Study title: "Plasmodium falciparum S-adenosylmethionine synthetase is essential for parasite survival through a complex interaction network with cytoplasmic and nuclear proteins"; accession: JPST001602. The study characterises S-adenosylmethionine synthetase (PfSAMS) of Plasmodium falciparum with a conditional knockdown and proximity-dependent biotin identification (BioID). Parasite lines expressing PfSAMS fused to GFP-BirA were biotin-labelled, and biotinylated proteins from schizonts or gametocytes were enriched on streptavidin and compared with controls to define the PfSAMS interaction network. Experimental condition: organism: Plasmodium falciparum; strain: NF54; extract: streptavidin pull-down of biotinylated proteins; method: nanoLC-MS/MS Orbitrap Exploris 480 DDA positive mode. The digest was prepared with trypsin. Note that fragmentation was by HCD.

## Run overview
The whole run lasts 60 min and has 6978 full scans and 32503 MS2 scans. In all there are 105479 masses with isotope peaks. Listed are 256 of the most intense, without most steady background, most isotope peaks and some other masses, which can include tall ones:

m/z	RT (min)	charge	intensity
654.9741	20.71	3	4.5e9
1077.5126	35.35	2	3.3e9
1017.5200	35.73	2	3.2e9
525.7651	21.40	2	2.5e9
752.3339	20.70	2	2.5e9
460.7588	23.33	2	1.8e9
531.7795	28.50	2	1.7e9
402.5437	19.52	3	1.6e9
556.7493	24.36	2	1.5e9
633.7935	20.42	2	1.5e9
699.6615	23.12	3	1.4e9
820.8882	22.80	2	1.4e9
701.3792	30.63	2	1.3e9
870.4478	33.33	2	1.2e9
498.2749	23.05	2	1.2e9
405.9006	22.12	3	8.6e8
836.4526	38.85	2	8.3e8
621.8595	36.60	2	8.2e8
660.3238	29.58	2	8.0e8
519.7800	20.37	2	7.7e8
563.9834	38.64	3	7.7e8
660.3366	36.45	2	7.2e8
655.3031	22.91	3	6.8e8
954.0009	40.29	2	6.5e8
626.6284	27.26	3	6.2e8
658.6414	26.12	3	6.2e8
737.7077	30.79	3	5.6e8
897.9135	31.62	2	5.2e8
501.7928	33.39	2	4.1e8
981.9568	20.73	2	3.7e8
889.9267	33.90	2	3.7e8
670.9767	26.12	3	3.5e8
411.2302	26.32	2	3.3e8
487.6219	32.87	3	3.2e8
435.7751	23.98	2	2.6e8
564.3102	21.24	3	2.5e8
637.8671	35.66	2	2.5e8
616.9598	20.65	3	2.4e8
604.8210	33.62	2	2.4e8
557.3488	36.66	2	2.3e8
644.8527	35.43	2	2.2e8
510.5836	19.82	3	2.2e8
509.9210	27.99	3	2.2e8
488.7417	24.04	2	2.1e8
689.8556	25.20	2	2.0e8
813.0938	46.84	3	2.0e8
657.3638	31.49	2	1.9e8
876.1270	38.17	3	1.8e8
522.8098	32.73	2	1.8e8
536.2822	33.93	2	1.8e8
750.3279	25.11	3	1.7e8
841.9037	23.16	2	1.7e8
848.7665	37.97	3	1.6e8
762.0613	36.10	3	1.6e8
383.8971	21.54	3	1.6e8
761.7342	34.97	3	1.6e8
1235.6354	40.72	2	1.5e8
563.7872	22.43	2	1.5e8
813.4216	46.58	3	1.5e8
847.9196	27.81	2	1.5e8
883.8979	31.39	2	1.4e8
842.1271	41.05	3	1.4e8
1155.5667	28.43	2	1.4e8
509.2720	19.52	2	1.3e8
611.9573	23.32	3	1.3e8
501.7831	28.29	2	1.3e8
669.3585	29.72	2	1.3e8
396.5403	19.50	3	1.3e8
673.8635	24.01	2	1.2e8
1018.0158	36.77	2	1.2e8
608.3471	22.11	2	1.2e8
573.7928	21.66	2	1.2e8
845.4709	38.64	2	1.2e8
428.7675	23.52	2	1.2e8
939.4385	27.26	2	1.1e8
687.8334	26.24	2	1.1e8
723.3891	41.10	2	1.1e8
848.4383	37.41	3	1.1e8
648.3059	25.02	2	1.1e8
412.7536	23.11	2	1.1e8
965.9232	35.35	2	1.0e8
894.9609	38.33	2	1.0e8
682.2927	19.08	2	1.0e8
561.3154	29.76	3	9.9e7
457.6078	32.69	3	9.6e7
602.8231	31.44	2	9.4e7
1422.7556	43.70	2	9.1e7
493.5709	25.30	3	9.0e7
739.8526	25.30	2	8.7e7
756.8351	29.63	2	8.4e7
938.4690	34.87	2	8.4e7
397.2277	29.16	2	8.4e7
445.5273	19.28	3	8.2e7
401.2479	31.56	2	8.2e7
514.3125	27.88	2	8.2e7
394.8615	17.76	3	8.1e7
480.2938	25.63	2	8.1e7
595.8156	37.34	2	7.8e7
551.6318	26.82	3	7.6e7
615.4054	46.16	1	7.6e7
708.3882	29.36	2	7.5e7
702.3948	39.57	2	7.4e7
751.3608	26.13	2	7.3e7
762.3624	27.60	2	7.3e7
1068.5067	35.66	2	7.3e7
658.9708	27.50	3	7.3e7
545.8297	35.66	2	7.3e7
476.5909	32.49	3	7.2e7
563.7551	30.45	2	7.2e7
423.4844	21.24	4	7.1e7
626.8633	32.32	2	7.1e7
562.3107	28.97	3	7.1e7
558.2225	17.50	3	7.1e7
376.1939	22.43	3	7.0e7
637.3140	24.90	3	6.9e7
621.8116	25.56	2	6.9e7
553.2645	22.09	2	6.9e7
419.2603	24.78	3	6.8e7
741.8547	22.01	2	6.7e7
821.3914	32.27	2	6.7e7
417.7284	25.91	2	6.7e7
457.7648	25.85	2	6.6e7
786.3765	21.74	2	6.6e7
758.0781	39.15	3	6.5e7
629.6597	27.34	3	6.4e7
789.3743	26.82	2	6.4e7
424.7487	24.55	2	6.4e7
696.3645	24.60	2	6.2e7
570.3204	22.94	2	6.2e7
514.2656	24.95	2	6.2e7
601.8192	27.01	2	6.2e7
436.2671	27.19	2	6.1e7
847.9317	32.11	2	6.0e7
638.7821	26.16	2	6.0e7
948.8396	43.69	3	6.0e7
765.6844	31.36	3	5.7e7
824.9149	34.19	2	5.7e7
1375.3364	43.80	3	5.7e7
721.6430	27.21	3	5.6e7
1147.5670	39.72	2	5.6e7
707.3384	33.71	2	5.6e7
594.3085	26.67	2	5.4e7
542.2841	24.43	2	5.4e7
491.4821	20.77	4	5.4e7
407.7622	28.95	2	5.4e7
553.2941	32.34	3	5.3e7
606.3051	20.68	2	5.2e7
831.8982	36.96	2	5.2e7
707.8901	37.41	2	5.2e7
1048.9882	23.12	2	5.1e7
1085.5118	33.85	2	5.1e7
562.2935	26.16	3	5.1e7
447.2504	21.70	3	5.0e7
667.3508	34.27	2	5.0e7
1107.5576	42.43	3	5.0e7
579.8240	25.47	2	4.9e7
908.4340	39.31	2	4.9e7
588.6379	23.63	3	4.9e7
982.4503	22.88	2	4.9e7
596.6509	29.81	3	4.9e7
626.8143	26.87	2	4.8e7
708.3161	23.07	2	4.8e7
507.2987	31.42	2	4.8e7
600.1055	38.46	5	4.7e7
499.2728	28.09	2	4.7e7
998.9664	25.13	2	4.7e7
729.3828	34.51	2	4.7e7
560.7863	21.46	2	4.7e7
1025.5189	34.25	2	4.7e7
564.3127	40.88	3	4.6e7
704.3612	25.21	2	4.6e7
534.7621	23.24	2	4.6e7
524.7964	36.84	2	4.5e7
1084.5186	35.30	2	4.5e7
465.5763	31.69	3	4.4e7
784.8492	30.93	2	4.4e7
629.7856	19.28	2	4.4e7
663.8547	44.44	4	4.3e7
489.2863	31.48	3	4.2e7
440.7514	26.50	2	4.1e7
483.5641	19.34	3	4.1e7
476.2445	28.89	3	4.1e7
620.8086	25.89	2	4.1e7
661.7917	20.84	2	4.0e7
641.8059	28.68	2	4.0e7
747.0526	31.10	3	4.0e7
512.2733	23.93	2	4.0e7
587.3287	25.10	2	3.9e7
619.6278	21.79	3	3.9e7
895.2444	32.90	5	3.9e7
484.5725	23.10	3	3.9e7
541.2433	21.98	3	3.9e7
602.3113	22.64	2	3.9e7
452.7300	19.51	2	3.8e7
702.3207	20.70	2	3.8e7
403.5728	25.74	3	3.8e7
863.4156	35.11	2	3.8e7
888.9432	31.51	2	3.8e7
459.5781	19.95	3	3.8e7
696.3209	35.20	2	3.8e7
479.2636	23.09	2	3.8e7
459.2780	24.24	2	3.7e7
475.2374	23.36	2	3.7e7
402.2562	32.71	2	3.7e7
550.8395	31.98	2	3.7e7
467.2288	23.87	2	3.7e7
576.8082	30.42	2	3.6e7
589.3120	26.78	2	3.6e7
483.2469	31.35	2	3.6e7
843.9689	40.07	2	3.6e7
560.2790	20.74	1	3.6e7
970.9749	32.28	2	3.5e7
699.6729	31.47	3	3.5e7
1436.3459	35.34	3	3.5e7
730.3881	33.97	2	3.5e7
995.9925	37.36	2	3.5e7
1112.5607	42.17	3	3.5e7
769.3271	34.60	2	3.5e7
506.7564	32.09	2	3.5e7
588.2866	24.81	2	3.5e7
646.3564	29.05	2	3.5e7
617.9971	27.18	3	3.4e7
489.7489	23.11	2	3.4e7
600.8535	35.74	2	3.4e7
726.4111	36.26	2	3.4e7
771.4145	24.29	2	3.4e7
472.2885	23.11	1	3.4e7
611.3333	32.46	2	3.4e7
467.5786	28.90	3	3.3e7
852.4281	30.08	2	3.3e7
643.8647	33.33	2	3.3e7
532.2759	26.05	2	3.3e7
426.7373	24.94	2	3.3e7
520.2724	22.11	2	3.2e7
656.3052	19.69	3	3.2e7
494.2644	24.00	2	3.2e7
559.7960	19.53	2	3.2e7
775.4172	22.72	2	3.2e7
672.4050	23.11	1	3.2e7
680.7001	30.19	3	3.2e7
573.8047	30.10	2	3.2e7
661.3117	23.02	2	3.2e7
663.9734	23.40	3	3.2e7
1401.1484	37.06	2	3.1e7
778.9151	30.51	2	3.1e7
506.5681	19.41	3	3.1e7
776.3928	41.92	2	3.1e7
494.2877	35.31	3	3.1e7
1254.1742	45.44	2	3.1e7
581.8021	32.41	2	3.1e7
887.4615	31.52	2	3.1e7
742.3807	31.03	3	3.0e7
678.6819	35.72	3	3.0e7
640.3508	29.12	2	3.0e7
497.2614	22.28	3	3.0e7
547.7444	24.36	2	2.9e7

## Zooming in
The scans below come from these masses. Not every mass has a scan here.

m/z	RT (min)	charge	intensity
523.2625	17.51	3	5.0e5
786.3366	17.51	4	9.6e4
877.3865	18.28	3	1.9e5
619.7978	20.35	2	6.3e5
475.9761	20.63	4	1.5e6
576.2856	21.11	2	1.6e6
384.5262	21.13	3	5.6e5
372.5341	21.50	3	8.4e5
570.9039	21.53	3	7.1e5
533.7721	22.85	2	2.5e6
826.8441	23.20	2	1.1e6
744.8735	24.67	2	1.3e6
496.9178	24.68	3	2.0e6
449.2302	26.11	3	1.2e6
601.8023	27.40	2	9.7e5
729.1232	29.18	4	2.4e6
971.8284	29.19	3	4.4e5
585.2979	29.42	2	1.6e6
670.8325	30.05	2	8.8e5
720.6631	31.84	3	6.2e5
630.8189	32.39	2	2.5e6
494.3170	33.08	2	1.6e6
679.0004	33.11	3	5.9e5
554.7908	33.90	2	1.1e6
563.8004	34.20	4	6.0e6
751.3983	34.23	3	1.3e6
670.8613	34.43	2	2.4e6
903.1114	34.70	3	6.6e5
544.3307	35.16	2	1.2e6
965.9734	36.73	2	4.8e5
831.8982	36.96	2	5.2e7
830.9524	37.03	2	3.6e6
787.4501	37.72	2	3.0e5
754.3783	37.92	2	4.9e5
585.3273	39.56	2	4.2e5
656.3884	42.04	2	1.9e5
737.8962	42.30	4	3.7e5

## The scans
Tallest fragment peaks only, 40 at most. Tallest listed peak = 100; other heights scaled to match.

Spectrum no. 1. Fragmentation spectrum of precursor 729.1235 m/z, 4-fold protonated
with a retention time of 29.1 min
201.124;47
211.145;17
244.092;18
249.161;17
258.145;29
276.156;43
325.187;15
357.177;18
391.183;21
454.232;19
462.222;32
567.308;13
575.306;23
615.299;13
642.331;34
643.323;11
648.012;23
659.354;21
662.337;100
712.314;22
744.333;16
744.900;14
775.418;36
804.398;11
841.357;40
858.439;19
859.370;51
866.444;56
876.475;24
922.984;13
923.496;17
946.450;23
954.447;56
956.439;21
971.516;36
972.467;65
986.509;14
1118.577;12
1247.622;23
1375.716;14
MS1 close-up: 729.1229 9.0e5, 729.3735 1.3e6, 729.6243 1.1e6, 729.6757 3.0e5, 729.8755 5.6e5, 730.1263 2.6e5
Suggested sequence: EVEDKEEIPINELKENQTISLADEK
Confidence in the match: 99%
Explained peaks: a2 201.124, IP internal 211.145, NE internal 244.092, y2-H2O 258.145, y2 276.156, PIN internal 325.187, INE internal 357.177, y3 391.183, PINE internal 454.232, y4 462.222, y5 575.306, y11-H2O++ 615.299, y17+++ 648.012, y6 662.337, b6-H2O 712.314, y13++ 744.900, y7 775.418, b7-H2O 841.357, b7 859.370, y15++ 866.444, y8 876.475, y16++ 922.984, b8-H2O 954.447, y17++ 971.516, b8 972.467, y9-H2O 986.509, y10 1118.577, y11 1247.622, y12 1375.716

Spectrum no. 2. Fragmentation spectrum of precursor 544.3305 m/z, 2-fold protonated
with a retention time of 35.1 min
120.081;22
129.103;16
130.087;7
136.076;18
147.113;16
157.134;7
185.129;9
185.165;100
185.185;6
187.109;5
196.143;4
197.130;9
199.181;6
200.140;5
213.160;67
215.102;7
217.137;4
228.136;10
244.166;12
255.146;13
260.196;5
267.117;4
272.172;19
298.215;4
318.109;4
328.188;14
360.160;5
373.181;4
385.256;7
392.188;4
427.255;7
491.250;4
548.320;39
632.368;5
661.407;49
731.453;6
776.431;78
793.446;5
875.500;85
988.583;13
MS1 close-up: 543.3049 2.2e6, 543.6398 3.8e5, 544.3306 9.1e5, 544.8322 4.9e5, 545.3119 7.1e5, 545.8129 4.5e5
Suggested sequence: VLVDIYIPR
Confidence in the match: 99%
Explained peaks: imm. Y 136.076, a2 185.165, VD-CO internal 187.109, b2 213.160, VD internal 215.102, y2-NH3 255.146, y2 272.172, LVD internal 328.188, y3 385.256, b4 427.255, VDIY internal 491.250, y4 548.320, y5 661.407, y6 776.431, y7 875.500, y8 988.583

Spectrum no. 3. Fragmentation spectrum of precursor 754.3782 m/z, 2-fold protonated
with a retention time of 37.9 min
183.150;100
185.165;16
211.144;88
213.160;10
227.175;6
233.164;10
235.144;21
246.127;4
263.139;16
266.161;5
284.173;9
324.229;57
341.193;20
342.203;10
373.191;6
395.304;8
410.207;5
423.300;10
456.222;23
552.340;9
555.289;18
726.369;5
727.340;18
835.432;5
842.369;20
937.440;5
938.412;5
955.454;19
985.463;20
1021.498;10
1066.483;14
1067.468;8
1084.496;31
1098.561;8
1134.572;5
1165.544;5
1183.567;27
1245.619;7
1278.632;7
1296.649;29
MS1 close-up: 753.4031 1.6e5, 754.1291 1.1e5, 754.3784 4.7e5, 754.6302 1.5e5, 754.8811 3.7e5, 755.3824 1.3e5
Suggested sequence: VYFIGQDYDFLK
Confidence in the match: 90%
Explained peaks: a2 235.144, b2 263.139, b3 410.207, y8 985.463, y9 1098.561, y10 1245.619

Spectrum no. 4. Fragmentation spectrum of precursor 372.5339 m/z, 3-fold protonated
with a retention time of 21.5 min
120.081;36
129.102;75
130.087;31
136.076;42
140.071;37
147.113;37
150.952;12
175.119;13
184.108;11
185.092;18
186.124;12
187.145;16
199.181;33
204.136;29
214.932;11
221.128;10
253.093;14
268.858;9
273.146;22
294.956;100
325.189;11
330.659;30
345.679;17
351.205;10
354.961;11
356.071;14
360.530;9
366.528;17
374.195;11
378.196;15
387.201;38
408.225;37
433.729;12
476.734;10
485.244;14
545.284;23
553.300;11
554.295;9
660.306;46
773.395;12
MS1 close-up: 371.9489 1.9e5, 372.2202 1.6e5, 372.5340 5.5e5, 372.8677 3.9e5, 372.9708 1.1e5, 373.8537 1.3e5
Suggested sequence: QTLIDHGFGK
Confidence in the match: 99%
Explained peaks: imm. F 120.081, y1-H2O 129.102, y1-NH3 130.087, y1 147.113, y2-H2O 186.124, y2 204.136, DH internal 253.093, y5++ 273.146, b3-H2O 325.189, y6++ 330.659, b6-H2O++ 345.679, y3 351.205, precursor-H2O+++ 366.528, b7-H2O++ 374.195, y7-H2O++ 378.196, y7++ 387.201, y4 408.225, b9-NH3++ 476.734, b9++ 485.244, y5 545.284, b5-H2O 553.300, y6 660.306, y7 773.395

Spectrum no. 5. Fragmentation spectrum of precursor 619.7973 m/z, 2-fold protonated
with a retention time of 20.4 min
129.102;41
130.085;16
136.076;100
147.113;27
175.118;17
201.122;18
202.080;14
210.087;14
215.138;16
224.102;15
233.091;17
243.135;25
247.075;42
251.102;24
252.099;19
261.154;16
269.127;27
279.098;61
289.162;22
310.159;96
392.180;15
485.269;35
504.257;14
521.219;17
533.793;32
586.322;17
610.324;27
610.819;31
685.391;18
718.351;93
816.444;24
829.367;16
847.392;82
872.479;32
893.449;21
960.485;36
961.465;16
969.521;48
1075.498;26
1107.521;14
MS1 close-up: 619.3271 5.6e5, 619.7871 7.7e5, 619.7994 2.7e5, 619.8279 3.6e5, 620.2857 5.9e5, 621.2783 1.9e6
Suggested sequence: MDVNQNLYNK
Confidence in the match: 99%
Explained peaks: y1-H2O 129.102, y1-NH3 130.085, imm. Y 136.076, y1 147.113, b2 247.075, y2 261.154, y7 893.449
Probable co-eluting peptide: YDIEVSENNR/2 at m/z 619.79, with y1 175.118, b2 279.098, y2 289.162, b3 392.180, y6 718.351, y7 847.392, y9 1075.498

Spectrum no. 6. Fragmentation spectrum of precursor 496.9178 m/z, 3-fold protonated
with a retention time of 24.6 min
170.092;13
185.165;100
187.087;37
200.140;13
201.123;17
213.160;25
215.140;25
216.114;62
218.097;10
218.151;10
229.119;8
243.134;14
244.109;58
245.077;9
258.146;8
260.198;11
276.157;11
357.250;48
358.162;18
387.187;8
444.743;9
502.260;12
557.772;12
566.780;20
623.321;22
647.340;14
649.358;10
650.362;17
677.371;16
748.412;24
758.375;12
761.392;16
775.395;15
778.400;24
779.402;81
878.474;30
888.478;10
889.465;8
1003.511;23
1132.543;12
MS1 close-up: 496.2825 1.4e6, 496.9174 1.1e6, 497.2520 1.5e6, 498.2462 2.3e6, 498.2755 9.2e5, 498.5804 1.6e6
Suggested sequence: GWIEDIQNKEEK
Confidence in the match: 99%
Explained peaks: a2 216.114, b2 244.109, y2-H2O 258.146, y2 276.157, IED internal 358.162, y3-H2O 387.187, y7++ 444.743, y8++ 502.260, y9-H2O++ 557.772, y9++ 566.780, y10++ 623.321, y5 647.340, y6-NH3 758.375, y6 775.395, y7 888.478, y8 1003.511, y9 1132.543

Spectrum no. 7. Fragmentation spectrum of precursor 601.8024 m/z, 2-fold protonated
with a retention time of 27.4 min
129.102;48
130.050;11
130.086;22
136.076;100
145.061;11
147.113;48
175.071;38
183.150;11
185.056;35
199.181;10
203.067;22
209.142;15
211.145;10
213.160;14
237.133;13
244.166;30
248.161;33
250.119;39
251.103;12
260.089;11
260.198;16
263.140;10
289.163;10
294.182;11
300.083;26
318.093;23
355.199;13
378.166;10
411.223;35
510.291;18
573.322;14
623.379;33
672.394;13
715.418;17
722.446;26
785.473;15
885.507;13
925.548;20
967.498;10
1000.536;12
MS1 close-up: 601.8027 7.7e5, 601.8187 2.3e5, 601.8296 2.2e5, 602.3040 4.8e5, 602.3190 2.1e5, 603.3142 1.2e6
Suggested sequence: DSDYVLVYTK
Confidence in the match: 99%
Explained peaks: y1-H2O 129.102, y1-NH3 130.086, imm. Y 136.076, y1 147.113, a2 175.071, b2-H2O 185.056, b2 203.067, VL internal 213.160, y2 248.161, YV internal 263.140, b3-H2O 300.083, b3 318.093, DYV internal 378.166, y3 411.223, y4 510.291, y5 623.379, y6 722.446, y7 885.507, y8 1000.536
Probable co-eluting peptide: SGDSALVSLEPK/2 at m/z 601.82, with b2 145.061, y2 244.166, b3 260.089, y5 573.322, y6 672.394, y7 785.473

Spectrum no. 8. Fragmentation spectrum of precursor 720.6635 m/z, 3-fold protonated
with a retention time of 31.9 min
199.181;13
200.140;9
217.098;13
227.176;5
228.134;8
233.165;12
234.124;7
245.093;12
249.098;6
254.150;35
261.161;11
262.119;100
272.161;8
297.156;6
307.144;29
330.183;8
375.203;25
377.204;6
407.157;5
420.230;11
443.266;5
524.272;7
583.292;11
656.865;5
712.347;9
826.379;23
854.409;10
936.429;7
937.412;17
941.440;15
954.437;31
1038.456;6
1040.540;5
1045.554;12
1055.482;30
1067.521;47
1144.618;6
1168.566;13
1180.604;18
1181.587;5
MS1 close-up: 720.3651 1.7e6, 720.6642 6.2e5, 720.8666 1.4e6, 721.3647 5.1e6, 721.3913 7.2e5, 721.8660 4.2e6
Suggested sequence: FLLPTENYSYNHFDEDR
Confidence in the match: 60%
Explained peaks: a2 233.165, b2 261.161
Probable co-eluting peptide: AGPAVDENISNILK/2 at m/z 720.89, with b4 297.156, y9 1045.554, y10 1144.618, b12 1181.587

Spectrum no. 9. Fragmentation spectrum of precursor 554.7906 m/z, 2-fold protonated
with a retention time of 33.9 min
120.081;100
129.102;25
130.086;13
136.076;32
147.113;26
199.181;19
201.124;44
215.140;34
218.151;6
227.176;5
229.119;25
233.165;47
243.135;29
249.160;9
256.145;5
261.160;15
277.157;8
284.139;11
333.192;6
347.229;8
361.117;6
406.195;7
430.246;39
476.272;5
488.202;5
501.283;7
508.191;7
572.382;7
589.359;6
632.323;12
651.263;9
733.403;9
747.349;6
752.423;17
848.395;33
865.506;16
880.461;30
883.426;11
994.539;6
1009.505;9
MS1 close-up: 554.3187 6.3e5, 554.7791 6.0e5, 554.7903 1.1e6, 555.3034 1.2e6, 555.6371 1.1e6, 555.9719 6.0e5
Suggested sequence: VEFNMDLIK
Confidence in the match: 99%
Explained peaks: imm. F 120.081, y1-H2O 129.102, y1-NH3 130.086, y1 147.113, a2 201.124, b2 229.119, NMD internal 361.117, FNMD internal 508.191, y7 880.461, y8 1009.505

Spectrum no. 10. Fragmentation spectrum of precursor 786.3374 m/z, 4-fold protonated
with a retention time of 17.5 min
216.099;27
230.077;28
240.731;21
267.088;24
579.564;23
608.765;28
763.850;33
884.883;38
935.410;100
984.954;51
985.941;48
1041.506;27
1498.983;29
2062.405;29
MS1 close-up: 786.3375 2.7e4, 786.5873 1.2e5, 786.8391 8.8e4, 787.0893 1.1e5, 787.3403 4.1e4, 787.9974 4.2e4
Suggested sequence: NDEENEDSQLVTNEGSDKDASTKDENMK
Confidence in the match: 60%
Explained peaks: SQ internal 216.099, b2 230.077, y16++ 884.883, y17++ 935.410, y18++ 984.954, y19++ 1041.506

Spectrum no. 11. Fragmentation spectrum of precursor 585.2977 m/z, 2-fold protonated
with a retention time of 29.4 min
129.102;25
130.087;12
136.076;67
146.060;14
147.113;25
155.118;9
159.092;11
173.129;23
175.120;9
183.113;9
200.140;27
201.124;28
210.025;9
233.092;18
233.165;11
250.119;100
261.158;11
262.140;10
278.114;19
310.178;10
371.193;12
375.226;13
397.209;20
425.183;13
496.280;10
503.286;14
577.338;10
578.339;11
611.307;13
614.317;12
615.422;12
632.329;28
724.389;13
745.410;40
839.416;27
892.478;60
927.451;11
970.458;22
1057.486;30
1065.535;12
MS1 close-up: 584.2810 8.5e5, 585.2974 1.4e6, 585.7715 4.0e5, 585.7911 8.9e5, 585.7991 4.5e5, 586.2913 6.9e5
Suggested sequence: NYFIEQLDK
Confidence in the match: 99%
Explained peaks: y1-H2O 129.102, y1-NH3 130.087, imm. Y 136.076, y1 147.113, FI-CO internal 233.165, a2 250.119, FI internal 261.158, y2 262.140, b2 278.114, IEQ internal 371.193, y3 375.226, b3 425.183, y4 503.286, y5-H2O 614.317, y5 632.329, y6 745.410, y7 892.478

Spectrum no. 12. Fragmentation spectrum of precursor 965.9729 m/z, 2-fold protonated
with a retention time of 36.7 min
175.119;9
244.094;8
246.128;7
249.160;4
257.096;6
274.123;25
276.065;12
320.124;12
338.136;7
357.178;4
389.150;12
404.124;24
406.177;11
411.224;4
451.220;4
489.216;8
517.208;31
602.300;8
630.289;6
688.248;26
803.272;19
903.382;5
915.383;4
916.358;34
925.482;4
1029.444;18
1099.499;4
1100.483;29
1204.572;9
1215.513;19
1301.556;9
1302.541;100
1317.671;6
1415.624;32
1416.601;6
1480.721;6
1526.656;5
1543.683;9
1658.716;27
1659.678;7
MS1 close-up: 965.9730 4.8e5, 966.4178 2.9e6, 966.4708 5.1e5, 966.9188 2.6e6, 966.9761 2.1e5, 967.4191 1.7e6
Suggested sequence: SSYLYLSDSYIDITYK
Confidence in the match: 90%
Explained peaks: b3-H2O 320.124, b3 338.136, y3 411.224, b4 451.220, y10 1204.572, y11 1317.671, y12 1480.721

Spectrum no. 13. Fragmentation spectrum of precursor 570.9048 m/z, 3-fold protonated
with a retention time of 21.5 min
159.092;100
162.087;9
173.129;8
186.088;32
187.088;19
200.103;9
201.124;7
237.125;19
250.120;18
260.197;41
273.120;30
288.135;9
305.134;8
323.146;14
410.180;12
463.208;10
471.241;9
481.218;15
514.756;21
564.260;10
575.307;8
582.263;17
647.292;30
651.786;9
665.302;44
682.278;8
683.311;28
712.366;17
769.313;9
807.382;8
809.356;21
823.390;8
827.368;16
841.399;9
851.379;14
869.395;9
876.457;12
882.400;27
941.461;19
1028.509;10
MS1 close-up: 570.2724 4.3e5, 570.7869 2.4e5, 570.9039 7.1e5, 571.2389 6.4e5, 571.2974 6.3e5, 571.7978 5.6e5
Suggested sequence: NYMDDDEEKNFYK
Confidence in the match: 60%
Explained peaks: a2 250.120, y10++ 651.786

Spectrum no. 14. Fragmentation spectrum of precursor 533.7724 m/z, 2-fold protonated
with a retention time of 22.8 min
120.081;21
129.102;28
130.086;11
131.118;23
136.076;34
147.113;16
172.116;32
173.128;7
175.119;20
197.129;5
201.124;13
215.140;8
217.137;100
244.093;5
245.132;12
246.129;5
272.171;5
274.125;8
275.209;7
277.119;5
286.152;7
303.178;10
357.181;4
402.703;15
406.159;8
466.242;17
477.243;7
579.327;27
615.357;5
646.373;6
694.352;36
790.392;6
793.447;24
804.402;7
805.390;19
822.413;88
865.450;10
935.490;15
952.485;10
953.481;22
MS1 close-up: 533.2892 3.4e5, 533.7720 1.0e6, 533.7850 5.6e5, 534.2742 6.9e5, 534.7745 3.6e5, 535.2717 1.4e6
Suggested sequence: MIQDLYQR
Confidence in the match: 99%
Explained peaks: imm. Y 136.076, y1 175.119, a2 217.137, QD internal 244.093, b2 245.132, y2-NH3 286.152, y2 303.178, y6-H2O++ 402.703, y3 466.242, y4 579.327, y5 694.352, y6-H2O 804.402, y6-NH3 805.390, y6 822.413, y7 935.490

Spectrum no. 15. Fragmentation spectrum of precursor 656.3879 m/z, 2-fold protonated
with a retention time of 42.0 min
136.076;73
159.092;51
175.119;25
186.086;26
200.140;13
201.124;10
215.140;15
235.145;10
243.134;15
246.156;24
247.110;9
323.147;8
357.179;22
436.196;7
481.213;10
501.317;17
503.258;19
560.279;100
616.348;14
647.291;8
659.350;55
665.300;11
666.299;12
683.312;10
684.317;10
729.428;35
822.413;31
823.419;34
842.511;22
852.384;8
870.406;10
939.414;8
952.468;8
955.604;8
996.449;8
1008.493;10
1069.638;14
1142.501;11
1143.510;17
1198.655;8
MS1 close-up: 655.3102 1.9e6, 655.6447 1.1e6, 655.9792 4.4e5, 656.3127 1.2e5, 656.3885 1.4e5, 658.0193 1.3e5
Suggested sequence: IENLILDVLNR
Confidence in the match: 99%
Explained peaks: y1 175.119, a2 215.140, b2 243.134, b3 357.179, y4 501.317, y5 616.348, y6 729.428, y7 842.511, y8 955.604, y9 1069.638
Probable co-eluting peptide: NAHSATTWSGQYVGGAEAR/3 at m/z 654.98, with b2 186.086, y2 246.156, b3 323.147, b5 481.213, y5 503.258, y6 560.279, y7 659.350, b7 683.312, y8 822.413

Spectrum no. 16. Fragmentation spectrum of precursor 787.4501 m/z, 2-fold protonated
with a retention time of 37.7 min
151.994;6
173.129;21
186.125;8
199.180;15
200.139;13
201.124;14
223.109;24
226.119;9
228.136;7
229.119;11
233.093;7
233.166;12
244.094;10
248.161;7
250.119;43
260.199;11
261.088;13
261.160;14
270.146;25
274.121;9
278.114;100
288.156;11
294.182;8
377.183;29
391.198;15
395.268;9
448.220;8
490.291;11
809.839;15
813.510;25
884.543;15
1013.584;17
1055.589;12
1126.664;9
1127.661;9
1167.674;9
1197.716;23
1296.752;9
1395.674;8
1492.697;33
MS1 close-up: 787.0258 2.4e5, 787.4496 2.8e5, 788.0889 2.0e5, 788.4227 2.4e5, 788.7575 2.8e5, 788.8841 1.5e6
Suggested sequence: YNVAIEAPLLIETK
Confidence in the match: 99%
Explained peaks: y2 248.161, a2 250.119, b2-NH3 261.088, b2 278.114, b3 377.183, APLL internal 395.268, b4 448.220, y4 490.291, y7 813.510, y8 884.543, y9 1013.584, y10 1126.664, y10 isotope 1127.661, y11 1197.716, y12 1296.752

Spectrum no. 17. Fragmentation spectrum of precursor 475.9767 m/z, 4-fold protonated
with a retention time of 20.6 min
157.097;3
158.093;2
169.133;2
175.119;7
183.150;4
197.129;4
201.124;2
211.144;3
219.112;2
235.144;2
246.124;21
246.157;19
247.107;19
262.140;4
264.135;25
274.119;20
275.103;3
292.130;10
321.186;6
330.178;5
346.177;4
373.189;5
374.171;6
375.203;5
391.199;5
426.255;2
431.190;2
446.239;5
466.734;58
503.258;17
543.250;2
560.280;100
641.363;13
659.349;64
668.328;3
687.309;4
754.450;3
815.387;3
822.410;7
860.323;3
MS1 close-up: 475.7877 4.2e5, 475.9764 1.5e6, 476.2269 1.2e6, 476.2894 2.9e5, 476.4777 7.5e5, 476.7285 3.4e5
Suggested sequence: LDEEKNEDIFYKDDK
Confidence in the match: 60%
Explained peaks: a2 201.124, y2 262.140, y5 668.328, y6 815.387

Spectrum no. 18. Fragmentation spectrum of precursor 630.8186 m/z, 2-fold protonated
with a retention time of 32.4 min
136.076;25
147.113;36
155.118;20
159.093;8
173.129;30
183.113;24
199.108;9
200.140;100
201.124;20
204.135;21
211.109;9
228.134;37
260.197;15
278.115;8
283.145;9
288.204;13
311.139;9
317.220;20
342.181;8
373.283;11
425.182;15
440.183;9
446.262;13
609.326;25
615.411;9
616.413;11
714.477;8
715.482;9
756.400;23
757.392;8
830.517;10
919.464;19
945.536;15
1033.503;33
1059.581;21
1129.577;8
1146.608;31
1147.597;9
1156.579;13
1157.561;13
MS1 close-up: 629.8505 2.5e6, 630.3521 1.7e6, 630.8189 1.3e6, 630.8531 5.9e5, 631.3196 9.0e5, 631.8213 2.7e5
Suggested sequence: NLNYFYELGK
Confidence in the match: 99%
Explained peaks: imm. Y 136.076, y1 147.113, a2 200.140, y2 204.135, b2-NH3 211.109, b2 228.134, NY internal 278.115, YF-CO internal 283.145, YF internal 311.139, y3 317.220, b3 342.181, NYF internal 425.182, FYE internal 440.183, y4 446.262, y5 609.326, y6 756.400, y7 919.464, y8 1033.503

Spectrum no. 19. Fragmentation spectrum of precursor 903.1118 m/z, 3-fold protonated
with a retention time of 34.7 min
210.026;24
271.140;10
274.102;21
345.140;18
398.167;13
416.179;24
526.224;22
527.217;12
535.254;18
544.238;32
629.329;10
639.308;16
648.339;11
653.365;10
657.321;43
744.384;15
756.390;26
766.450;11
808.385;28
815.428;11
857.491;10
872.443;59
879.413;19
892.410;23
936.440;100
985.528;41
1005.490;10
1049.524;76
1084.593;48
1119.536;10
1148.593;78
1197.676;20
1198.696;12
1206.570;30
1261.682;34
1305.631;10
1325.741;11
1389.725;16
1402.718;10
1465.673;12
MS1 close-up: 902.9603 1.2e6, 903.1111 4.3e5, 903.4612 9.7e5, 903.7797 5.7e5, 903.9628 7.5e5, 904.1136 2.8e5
Suggested sequence: KPNVVDINQSFC[Carbamidomethyl]VSNIEDIC[Carbamidomethyl]IDK
Confidence in the match: 90%
Explained peaks: y4 535.254, y5 648.339, b6 653.365, b7 766.450, y7 892.410, y8 1005.490, y9 1119.536, y10 1206.570, y11 1305.631, y12 1465.673
Probable co-eluting peptide: TGDAAQIVIGAGINMAM[Oxidation]R/2 at m/z 902.96, with b3 274.102, b4 345.140, b5 416.179, b6 544.238, b7 657.321, b8 756.390, y7 808.385, y8 879.413, y9 936.440, y10 1049.524, y11 1148.593, y12 1261.682

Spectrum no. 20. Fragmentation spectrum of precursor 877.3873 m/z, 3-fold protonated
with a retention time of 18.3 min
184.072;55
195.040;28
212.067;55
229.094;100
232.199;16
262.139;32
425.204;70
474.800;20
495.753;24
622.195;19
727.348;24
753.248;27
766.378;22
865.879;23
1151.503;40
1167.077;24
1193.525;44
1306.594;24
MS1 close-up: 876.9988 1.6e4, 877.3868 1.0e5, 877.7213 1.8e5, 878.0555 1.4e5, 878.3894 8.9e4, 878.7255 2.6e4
Suggested sequence: NNTNDNNIYDKNNTNDNNIYDK
Confidence in the match: 60%
Explained peaks: b2-NH3 212.067, b2 229.094, y2 262.139, y3 425.204, y6 766.378, y14++ 865.879, y10-NH3 1193.525

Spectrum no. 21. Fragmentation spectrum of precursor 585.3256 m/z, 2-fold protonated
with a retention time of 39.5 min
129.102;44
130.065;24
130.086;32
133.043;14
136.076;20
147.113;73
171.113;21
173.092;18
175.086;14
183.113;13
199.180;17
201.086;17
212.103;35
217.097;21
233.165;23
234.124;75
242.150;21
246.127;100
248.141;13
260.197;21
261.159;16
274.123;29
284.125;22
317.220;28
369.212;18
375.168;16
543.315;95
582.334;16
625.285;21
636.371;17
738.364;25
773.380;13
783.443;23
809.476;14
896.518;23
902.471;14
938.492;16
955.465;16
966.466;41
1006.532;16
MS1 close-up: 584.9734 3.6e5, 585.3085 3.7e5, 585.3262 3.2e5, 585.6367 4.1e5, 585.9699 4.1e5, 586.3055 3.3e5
Suggested sequence: C[Carbamidomethyl]LLFTQFIK
Confidence in the match: 99%
Explained peaks: y1-H2O 129.102, y1-NH3 130.086, a1 133.043, y1 147.113, a2 246.127, y2 260.197, b2 274.123, y5 636.371, y6 783.443, y7 896.518
Probable co-eluting peptide: AAVMHDIIDMIPEGLK/3 at m/z 584.97, with b3 242.150, y3 317.220, y5 543.315, b7 738.364, y8 902.471, b9 966.466

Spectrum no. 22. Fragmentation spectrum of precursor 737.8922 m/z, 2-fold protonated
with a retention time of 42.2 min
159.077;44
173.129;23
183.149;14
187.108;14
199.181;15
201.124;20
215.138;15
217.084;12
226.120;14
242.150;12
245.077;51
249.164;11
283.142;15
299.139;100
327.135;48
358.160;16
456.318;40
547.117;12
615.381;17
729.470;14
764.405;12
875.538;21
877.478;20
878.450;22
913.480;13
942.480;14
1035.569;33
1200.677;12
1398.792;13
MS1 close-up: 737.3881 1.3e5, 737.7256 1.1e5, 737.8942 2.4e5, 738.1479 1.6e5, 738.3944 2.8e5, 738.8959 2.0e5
Suggested sequence: YYLC[Carbamidomethyl]FINQLIK
Confidence in the match: 90%
Explained peaks: a2 299.139, b2 327.135, y5 615.381, y7 875.538, y8 1035.569

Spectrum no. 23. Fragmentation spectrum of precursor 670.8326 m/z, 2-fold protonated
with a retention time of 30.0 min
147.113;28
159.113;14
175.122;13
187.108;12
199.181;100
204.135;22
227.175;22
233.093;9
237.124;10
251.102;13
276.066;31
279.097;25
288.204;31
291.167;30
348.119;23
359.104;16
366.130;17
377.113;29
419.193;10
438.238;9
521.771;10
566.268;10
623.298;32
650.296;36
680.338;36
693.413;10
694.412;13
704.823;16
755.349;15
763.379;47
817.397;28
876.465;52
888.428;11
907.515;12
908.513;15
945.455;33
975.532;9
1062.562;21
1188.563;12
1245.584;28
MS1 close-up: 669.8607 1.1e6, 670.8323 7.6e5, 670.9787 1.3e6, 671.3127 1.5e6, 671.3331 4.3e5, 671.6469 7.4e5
Suggested sequence: YDSVLLC[Carbamidomethyl]SDLR
Confidence in the match: 99%
Explained peaks: y1 175.122, a2 251.102, b2 279.097, y2 288.204, b3-H2O 348.119, b3 366.130, y5 650.296, y6 763.379, y7 876.465, y8 975.532, y9 1062.562
Probable co-eluting peptide: IIC[Carbamidomethyl]DTYGGWGAHGGGAFSGK/3 at m/z 670.98, with y1 147.113, y2 204.135, b2 227.175, y3 291.167, y4 438.238, y8 680.338, y9 817.397, y11 945.455, y13 1188.563, y14 1245.584

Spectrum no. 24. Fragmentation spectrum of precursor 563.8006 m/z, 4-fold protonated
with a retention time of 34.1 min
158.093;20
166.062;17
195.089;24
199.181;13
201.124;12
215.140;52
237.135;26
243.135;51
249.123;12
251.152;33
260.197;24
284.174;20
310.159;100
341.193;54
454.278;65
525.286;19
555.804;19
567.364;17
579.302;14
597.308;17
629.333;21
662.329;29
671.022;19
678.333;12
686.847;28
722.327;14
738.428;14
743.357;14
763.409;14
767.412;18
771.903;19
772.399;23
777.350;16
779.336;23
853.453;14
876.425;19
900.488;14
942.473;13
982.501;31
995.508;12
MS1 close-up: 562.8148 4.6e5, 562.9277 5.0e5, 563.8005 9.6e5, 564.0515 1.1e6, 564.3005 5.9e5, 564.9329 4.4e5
Suggested sequence: IELK[Biotin]GIDFKEDGNILGHK
Confidence in the match: 90%
Explained peaks: GH internal 195.089, a2 215.140, b2 243.135, y2 284.174, y3 341.193, y4 454.278, LK[Biotin]G internal 525.286, y10++ 555.804, y5 567.364, ELK[Biotin]-H2O internal 579.302, ELK[Biotin] internal 597.308, y11++ 629.333, y12-NH3++ 678.333, y12++ 686.847, y7 738.428, b5 767.412, y14++ 771.903, y14++ isotope 772.399, y8 853.453, y9 982.501

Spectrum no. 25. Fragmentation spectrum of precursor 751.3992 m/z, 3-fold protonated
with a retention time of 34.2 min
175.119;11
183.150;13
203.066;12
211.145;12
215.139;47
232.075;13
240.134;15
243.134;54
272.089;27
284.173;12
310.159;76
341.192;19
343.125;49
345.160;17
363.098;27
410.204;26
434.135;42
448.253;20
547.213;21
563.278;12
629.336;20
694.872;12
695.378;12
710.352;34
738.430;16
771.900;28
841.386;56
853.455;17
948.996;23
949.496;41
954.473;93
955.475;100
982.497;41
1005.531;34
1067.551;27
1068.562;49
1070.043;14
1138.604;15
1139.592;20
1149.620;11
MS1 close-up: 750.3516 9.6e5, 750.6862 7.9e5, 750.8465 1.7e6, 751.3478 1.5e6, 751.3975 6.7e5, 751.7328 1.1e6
The same neutral mass as scan 24, in a different charge state and at about the same time. Shared peaks include scan 24's b2, y2, y3, y7, y8, y9, y11++ and y14++.
Suggested sequence: IELK[Biotin]GIDFKEDGNILGHK
Confidence in the match: 90%
Explained peaks: a2 215.139, b2 243.134, y2 284.173, y3 341.192, y11++ 629.336, y7 738.430, y14++ 771.900, y8 853.455, y15++ 948.996, y15++ isotope 949.496, y9 982.497, y16++ 1005.531, y17++ 1070.043

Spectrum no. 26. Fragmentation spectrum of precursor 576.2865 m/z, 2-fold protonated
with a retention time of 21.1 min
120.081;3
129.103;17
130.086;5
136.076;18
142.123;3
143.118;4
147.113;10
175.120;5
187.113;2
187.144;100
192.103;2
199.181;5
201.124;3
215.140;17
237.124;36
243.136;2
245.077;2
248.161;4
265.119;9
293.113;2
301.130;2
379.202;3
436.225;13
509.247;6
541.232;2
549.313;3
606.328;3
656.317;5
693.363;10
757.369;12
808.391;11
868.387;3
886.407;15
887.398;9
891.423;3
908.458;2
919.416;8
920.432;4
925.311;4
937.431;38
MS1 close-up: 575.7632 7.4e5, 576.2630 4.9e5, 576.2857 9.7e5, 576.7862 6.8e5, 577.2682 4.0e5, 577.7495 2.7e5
Suggested sequence: TIEDSGIGMTK
Confidence in the match: 99%
Explained peaks: y1-H2O 129.103, y1-NH3 130.086, y1 147.113, a2 187.144, b2 215.140, IE internal 243.136, ED internal 245.077, y2 248.161, y3 379.202, y4 436.225, y5 549.313, y6 606.328, y7 693.363, y8 808.391, b9-H2O 886.407, y9-H2O 919.416, y9 937.431

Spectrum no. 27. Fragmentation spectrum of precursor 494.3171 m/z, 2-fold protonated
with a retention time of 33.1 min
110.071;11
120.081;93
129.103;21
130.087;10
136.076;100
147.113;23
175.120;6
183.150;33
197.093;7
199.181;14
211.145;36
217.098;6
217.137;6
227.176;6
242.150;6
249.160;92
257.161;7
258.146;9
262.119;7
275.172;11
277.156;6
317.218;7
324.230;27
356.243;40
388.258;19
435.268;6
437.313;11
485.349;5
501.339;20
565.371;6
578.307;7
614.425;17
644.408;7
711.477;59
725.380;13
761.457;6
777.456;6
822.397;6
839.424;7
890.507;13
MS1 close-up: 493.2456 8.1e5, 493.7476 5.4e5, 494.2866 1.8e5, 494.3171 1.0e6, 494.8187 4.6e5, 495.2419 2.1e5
Suggested sequence: YIPLILQK
Confidence in the match: 98%
Explained peaks: y1-H2O 129.103, y1-NH3 130.087, imm. Y 136.076, y1 147.113, IP-CO internal 183.150, LI-CO internal 199.181, IP internal 211.145, LI internal 227.176, LQ internal 242.150, a2 249.160, y2-H2O 257.161, y2-NH3 258.146, y2 275.172, b2 277.156, IPL internal 324.230, y6++ 356.243, y3 388.258, IPLI internal 437.313, y4 501.339, PLILQ internal 565.371, y5 614.425, y6 711.477

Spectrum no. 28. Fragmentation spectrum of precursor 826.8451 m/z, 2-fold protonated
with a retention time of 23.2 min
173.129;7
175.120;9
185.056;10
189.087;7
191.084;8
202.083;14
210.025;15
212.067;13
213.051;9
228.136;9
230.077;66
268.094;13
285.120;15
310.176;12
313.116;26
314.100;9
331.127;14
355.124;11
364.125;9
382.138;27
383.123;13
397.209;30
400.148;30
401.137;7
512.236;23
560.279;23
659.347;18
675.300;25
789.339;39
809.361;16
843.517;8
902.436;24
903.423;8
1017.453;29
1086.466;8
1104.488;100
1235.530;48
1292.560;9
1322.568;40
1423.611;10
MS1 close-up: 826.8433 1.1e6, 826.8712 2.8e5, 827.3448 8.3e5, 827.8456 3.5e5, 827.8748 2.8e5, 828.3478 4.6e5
Suggested sequence: DNTSMSDINYDSYK
Confidence in the match: 99%
Explained peaks: TS internal 189.087, a2 202.083, b2-H2O 212.067, b2-NH3 213.051, IN internal 228.136, b2 230.077, y2 310.176, b3-H2O 313.116, b3-NH3 314.100, b3 331.127, y3 397.209, b4-H2O 400.148, b4-NH3 401.137, y4 512.236, y5 675.300, y6 789.339, y7 902.436, y8 1017.453, y9-H2O 1086.466, y9 1104.488, y10 1235.530, y11 1322.568, y12 1423.611

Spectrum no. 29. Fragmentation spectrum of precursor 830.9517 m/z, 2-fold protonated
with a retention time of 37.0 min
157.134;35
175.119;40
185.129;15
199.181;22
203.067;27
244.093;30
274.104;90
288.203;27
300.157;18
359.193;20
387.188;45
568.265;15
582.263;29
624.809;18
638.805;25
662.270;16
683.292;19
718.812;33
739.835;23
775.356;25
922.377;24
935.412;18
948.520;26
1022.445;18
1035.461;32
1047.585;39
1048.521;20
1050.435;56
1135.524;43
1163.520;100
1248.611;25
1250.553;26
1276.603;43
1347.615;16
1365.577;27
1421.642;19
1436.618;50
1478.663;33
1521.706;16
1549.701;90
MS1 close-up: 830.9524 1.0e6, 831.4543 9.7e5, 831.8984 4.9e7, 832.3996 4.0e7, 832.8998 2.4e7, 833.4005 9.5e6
Suggested sequence: EGISNIVAAGNEVFLK
Confidence in the match: 90%
Explained peaks: b3 300.157, a4 359.193, b4 387.188, y9 948.520, y10 1047.585

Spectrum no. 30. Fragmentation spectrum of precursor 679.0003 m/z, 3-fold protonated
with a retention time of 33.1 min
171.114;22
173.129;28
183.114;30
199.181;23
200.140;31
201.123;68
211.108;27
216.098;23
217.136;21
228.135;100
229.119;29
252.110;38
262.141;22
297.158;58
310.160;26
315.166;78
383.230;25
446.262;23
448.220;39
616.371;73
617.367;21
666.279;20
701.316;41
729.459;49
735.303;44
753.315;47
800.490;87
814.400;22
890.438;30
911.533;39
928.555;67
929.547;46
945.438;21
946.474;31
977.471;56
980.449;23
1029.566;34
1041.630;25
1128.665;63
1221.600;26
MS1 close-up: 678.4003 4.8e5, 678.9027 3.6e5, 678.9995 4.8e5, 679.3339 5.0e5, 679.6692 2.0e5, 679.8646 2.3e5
Suggested sequence: EKDDNVLMLSSQNIWDK
Confidence in the match: 90%
Explained peaks: y3-NH3++ 216.098, y2 262.141, y3 448.220, b6 701.316, b7 814.400, y7 890.438, b8 945.438, y8 977.471, y10 1221.600

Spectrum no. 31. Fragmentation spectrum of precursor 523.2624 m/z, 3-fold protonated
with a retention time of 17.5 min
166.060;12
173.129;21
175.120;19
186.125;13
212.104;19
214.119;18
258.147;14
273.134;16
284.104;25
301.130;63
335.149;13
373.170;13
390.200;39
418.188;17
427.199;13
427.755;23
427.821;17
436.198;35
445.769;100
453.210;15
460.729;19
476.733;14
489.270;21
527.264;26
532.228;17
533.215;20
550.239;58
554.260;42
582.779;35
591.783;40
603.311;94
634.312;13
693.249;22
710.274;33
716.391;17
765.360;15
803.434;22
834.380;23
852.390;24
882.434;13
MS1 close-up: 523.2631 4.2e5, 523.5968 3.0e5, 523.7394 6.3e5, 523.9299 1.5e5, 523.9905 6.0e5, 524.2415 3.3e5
Suggested sequence: ISHDTPNSINVNEK
Confidence in the match: 99%
Explained peaks: a2 173.129, y2-H2O 258.147, y3-NH3 373.170, y3 390.200, b8-NH3++ 418.188, b4 453.210, y4 489.270, b5 554.260, y5 603.311, y6 716.391, b7 765.360, y7 803.434, b8-H2O 834.380, b8 852.390

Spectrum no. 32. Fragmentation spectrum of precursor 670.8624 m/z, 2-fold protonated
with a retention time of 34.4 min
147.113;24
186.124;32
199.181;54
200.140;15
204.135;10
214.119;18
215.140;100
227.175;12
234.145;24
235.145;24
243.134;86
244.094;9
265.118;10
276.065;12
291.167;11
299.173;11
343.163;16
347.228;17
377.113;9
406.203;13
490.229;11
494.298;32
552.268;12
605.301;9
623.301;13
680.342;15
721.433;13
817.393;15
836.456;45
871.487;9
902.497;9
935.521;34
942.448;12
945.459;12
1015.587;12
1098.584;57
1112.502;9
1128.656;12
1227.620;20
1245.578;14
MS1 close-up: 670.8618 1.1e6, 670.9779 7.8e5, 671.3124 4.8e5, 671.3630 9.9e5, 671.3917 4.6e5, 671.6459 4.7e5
Suggested sequence: IEYVDNIFLSK
Confidence in the match: 99%
Explained peaks: y1 147.113, a2 215.140, y2 234.145, b2 243.134, DNI internal 343.163, y3 347.228, DNIF internal 490.229, y4 494.298, y7 836.456, y8 935.521, y9 1098.584, y10 1227.620
Probable co-eluting peptide: IIC[Carbamidomethyl]DTYGGWGAHGGGAFSGK/3 at m/z 670.98, with y2 204.135, b2 227.175, y3 291.167, y8 680.342, y9 817.393, y11 945.459, y14 1245.578

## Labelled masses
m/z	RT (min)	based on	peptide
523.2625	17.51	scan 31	ISHDTPNSINVNEK
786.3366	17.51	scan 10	NDEENEDSQLVTNEGSDKDASTKDENMK (uncertain)
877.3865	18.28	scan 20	NNTNDNNIYDKNNTNDNNIYDK (uncertain)
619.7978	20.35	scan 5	MDVNQNLYNK
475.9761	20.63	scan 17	LDEEKNEDIFYKDDK (uncertain)
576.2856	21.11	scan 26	TIEDSGIGMTK
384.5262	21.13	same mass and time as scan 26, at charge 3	TIEDSGIGMTK
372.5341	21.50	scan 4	QTLIDHGFGK
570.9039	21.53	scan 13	NYMDDDEEKNFYK (uncertain)
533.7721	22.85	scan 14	MIQDLYQR
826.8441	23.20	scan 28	DNTSMSDINYDSYK
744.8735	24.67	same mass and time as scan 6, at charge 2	GWIEDIQNKEEK
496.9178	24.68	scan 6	GWIEDIQNKEEK
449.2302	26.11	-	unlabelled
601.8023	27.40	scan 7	DSDYVLVYTK
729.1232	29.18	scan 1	EVEDKEEIPINELKENQTISLADEK
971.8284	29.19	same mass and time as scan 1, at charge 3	EVEDKEEIPINELKENQTISLADEK
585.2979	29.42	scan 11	NYFIEQLDK
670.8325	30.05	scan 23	YDSVLLC[Carbamidomethyl]SDLR
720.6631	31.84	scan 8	FLLPTENYSYNHFDEDR (uncertain)
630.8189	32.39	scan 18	NLNYFYELGK
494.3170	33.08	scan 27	YIPLILQK
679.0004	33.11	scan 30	EKDDNVLMLSSQNIWDK
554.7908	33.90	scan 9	VEFNMDLIK
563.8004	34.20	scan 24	IELK[Biotin]GIDFKEDGNILGHK
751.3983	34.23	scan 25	IELK[Biotin]GIDFKEDGNILGHK
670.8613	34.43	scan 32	IEYVDNIFLSK
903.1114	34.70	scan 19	KPNVVDINQSFC[Carbamidomethyl]VSNIEDIC[Carbamidomethyl]IDK
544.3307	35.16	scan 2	VLVDIYIPR
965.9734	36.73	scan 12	SSYLYLSDSYIDITYK
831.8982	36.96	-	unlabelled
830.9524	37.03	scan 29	EGISNIVAAGNEVFLK
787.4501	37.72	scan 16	YNVAIEAPLLIETK
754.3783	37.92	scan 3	VYFIGQDYDFLK
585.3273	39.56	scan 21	C[Carbamidomethyl]LLFTQFIK
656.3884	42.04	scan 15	IENLILDVLNR
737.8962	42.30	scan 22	YYLC[Carbamidomethyl]FINQLIK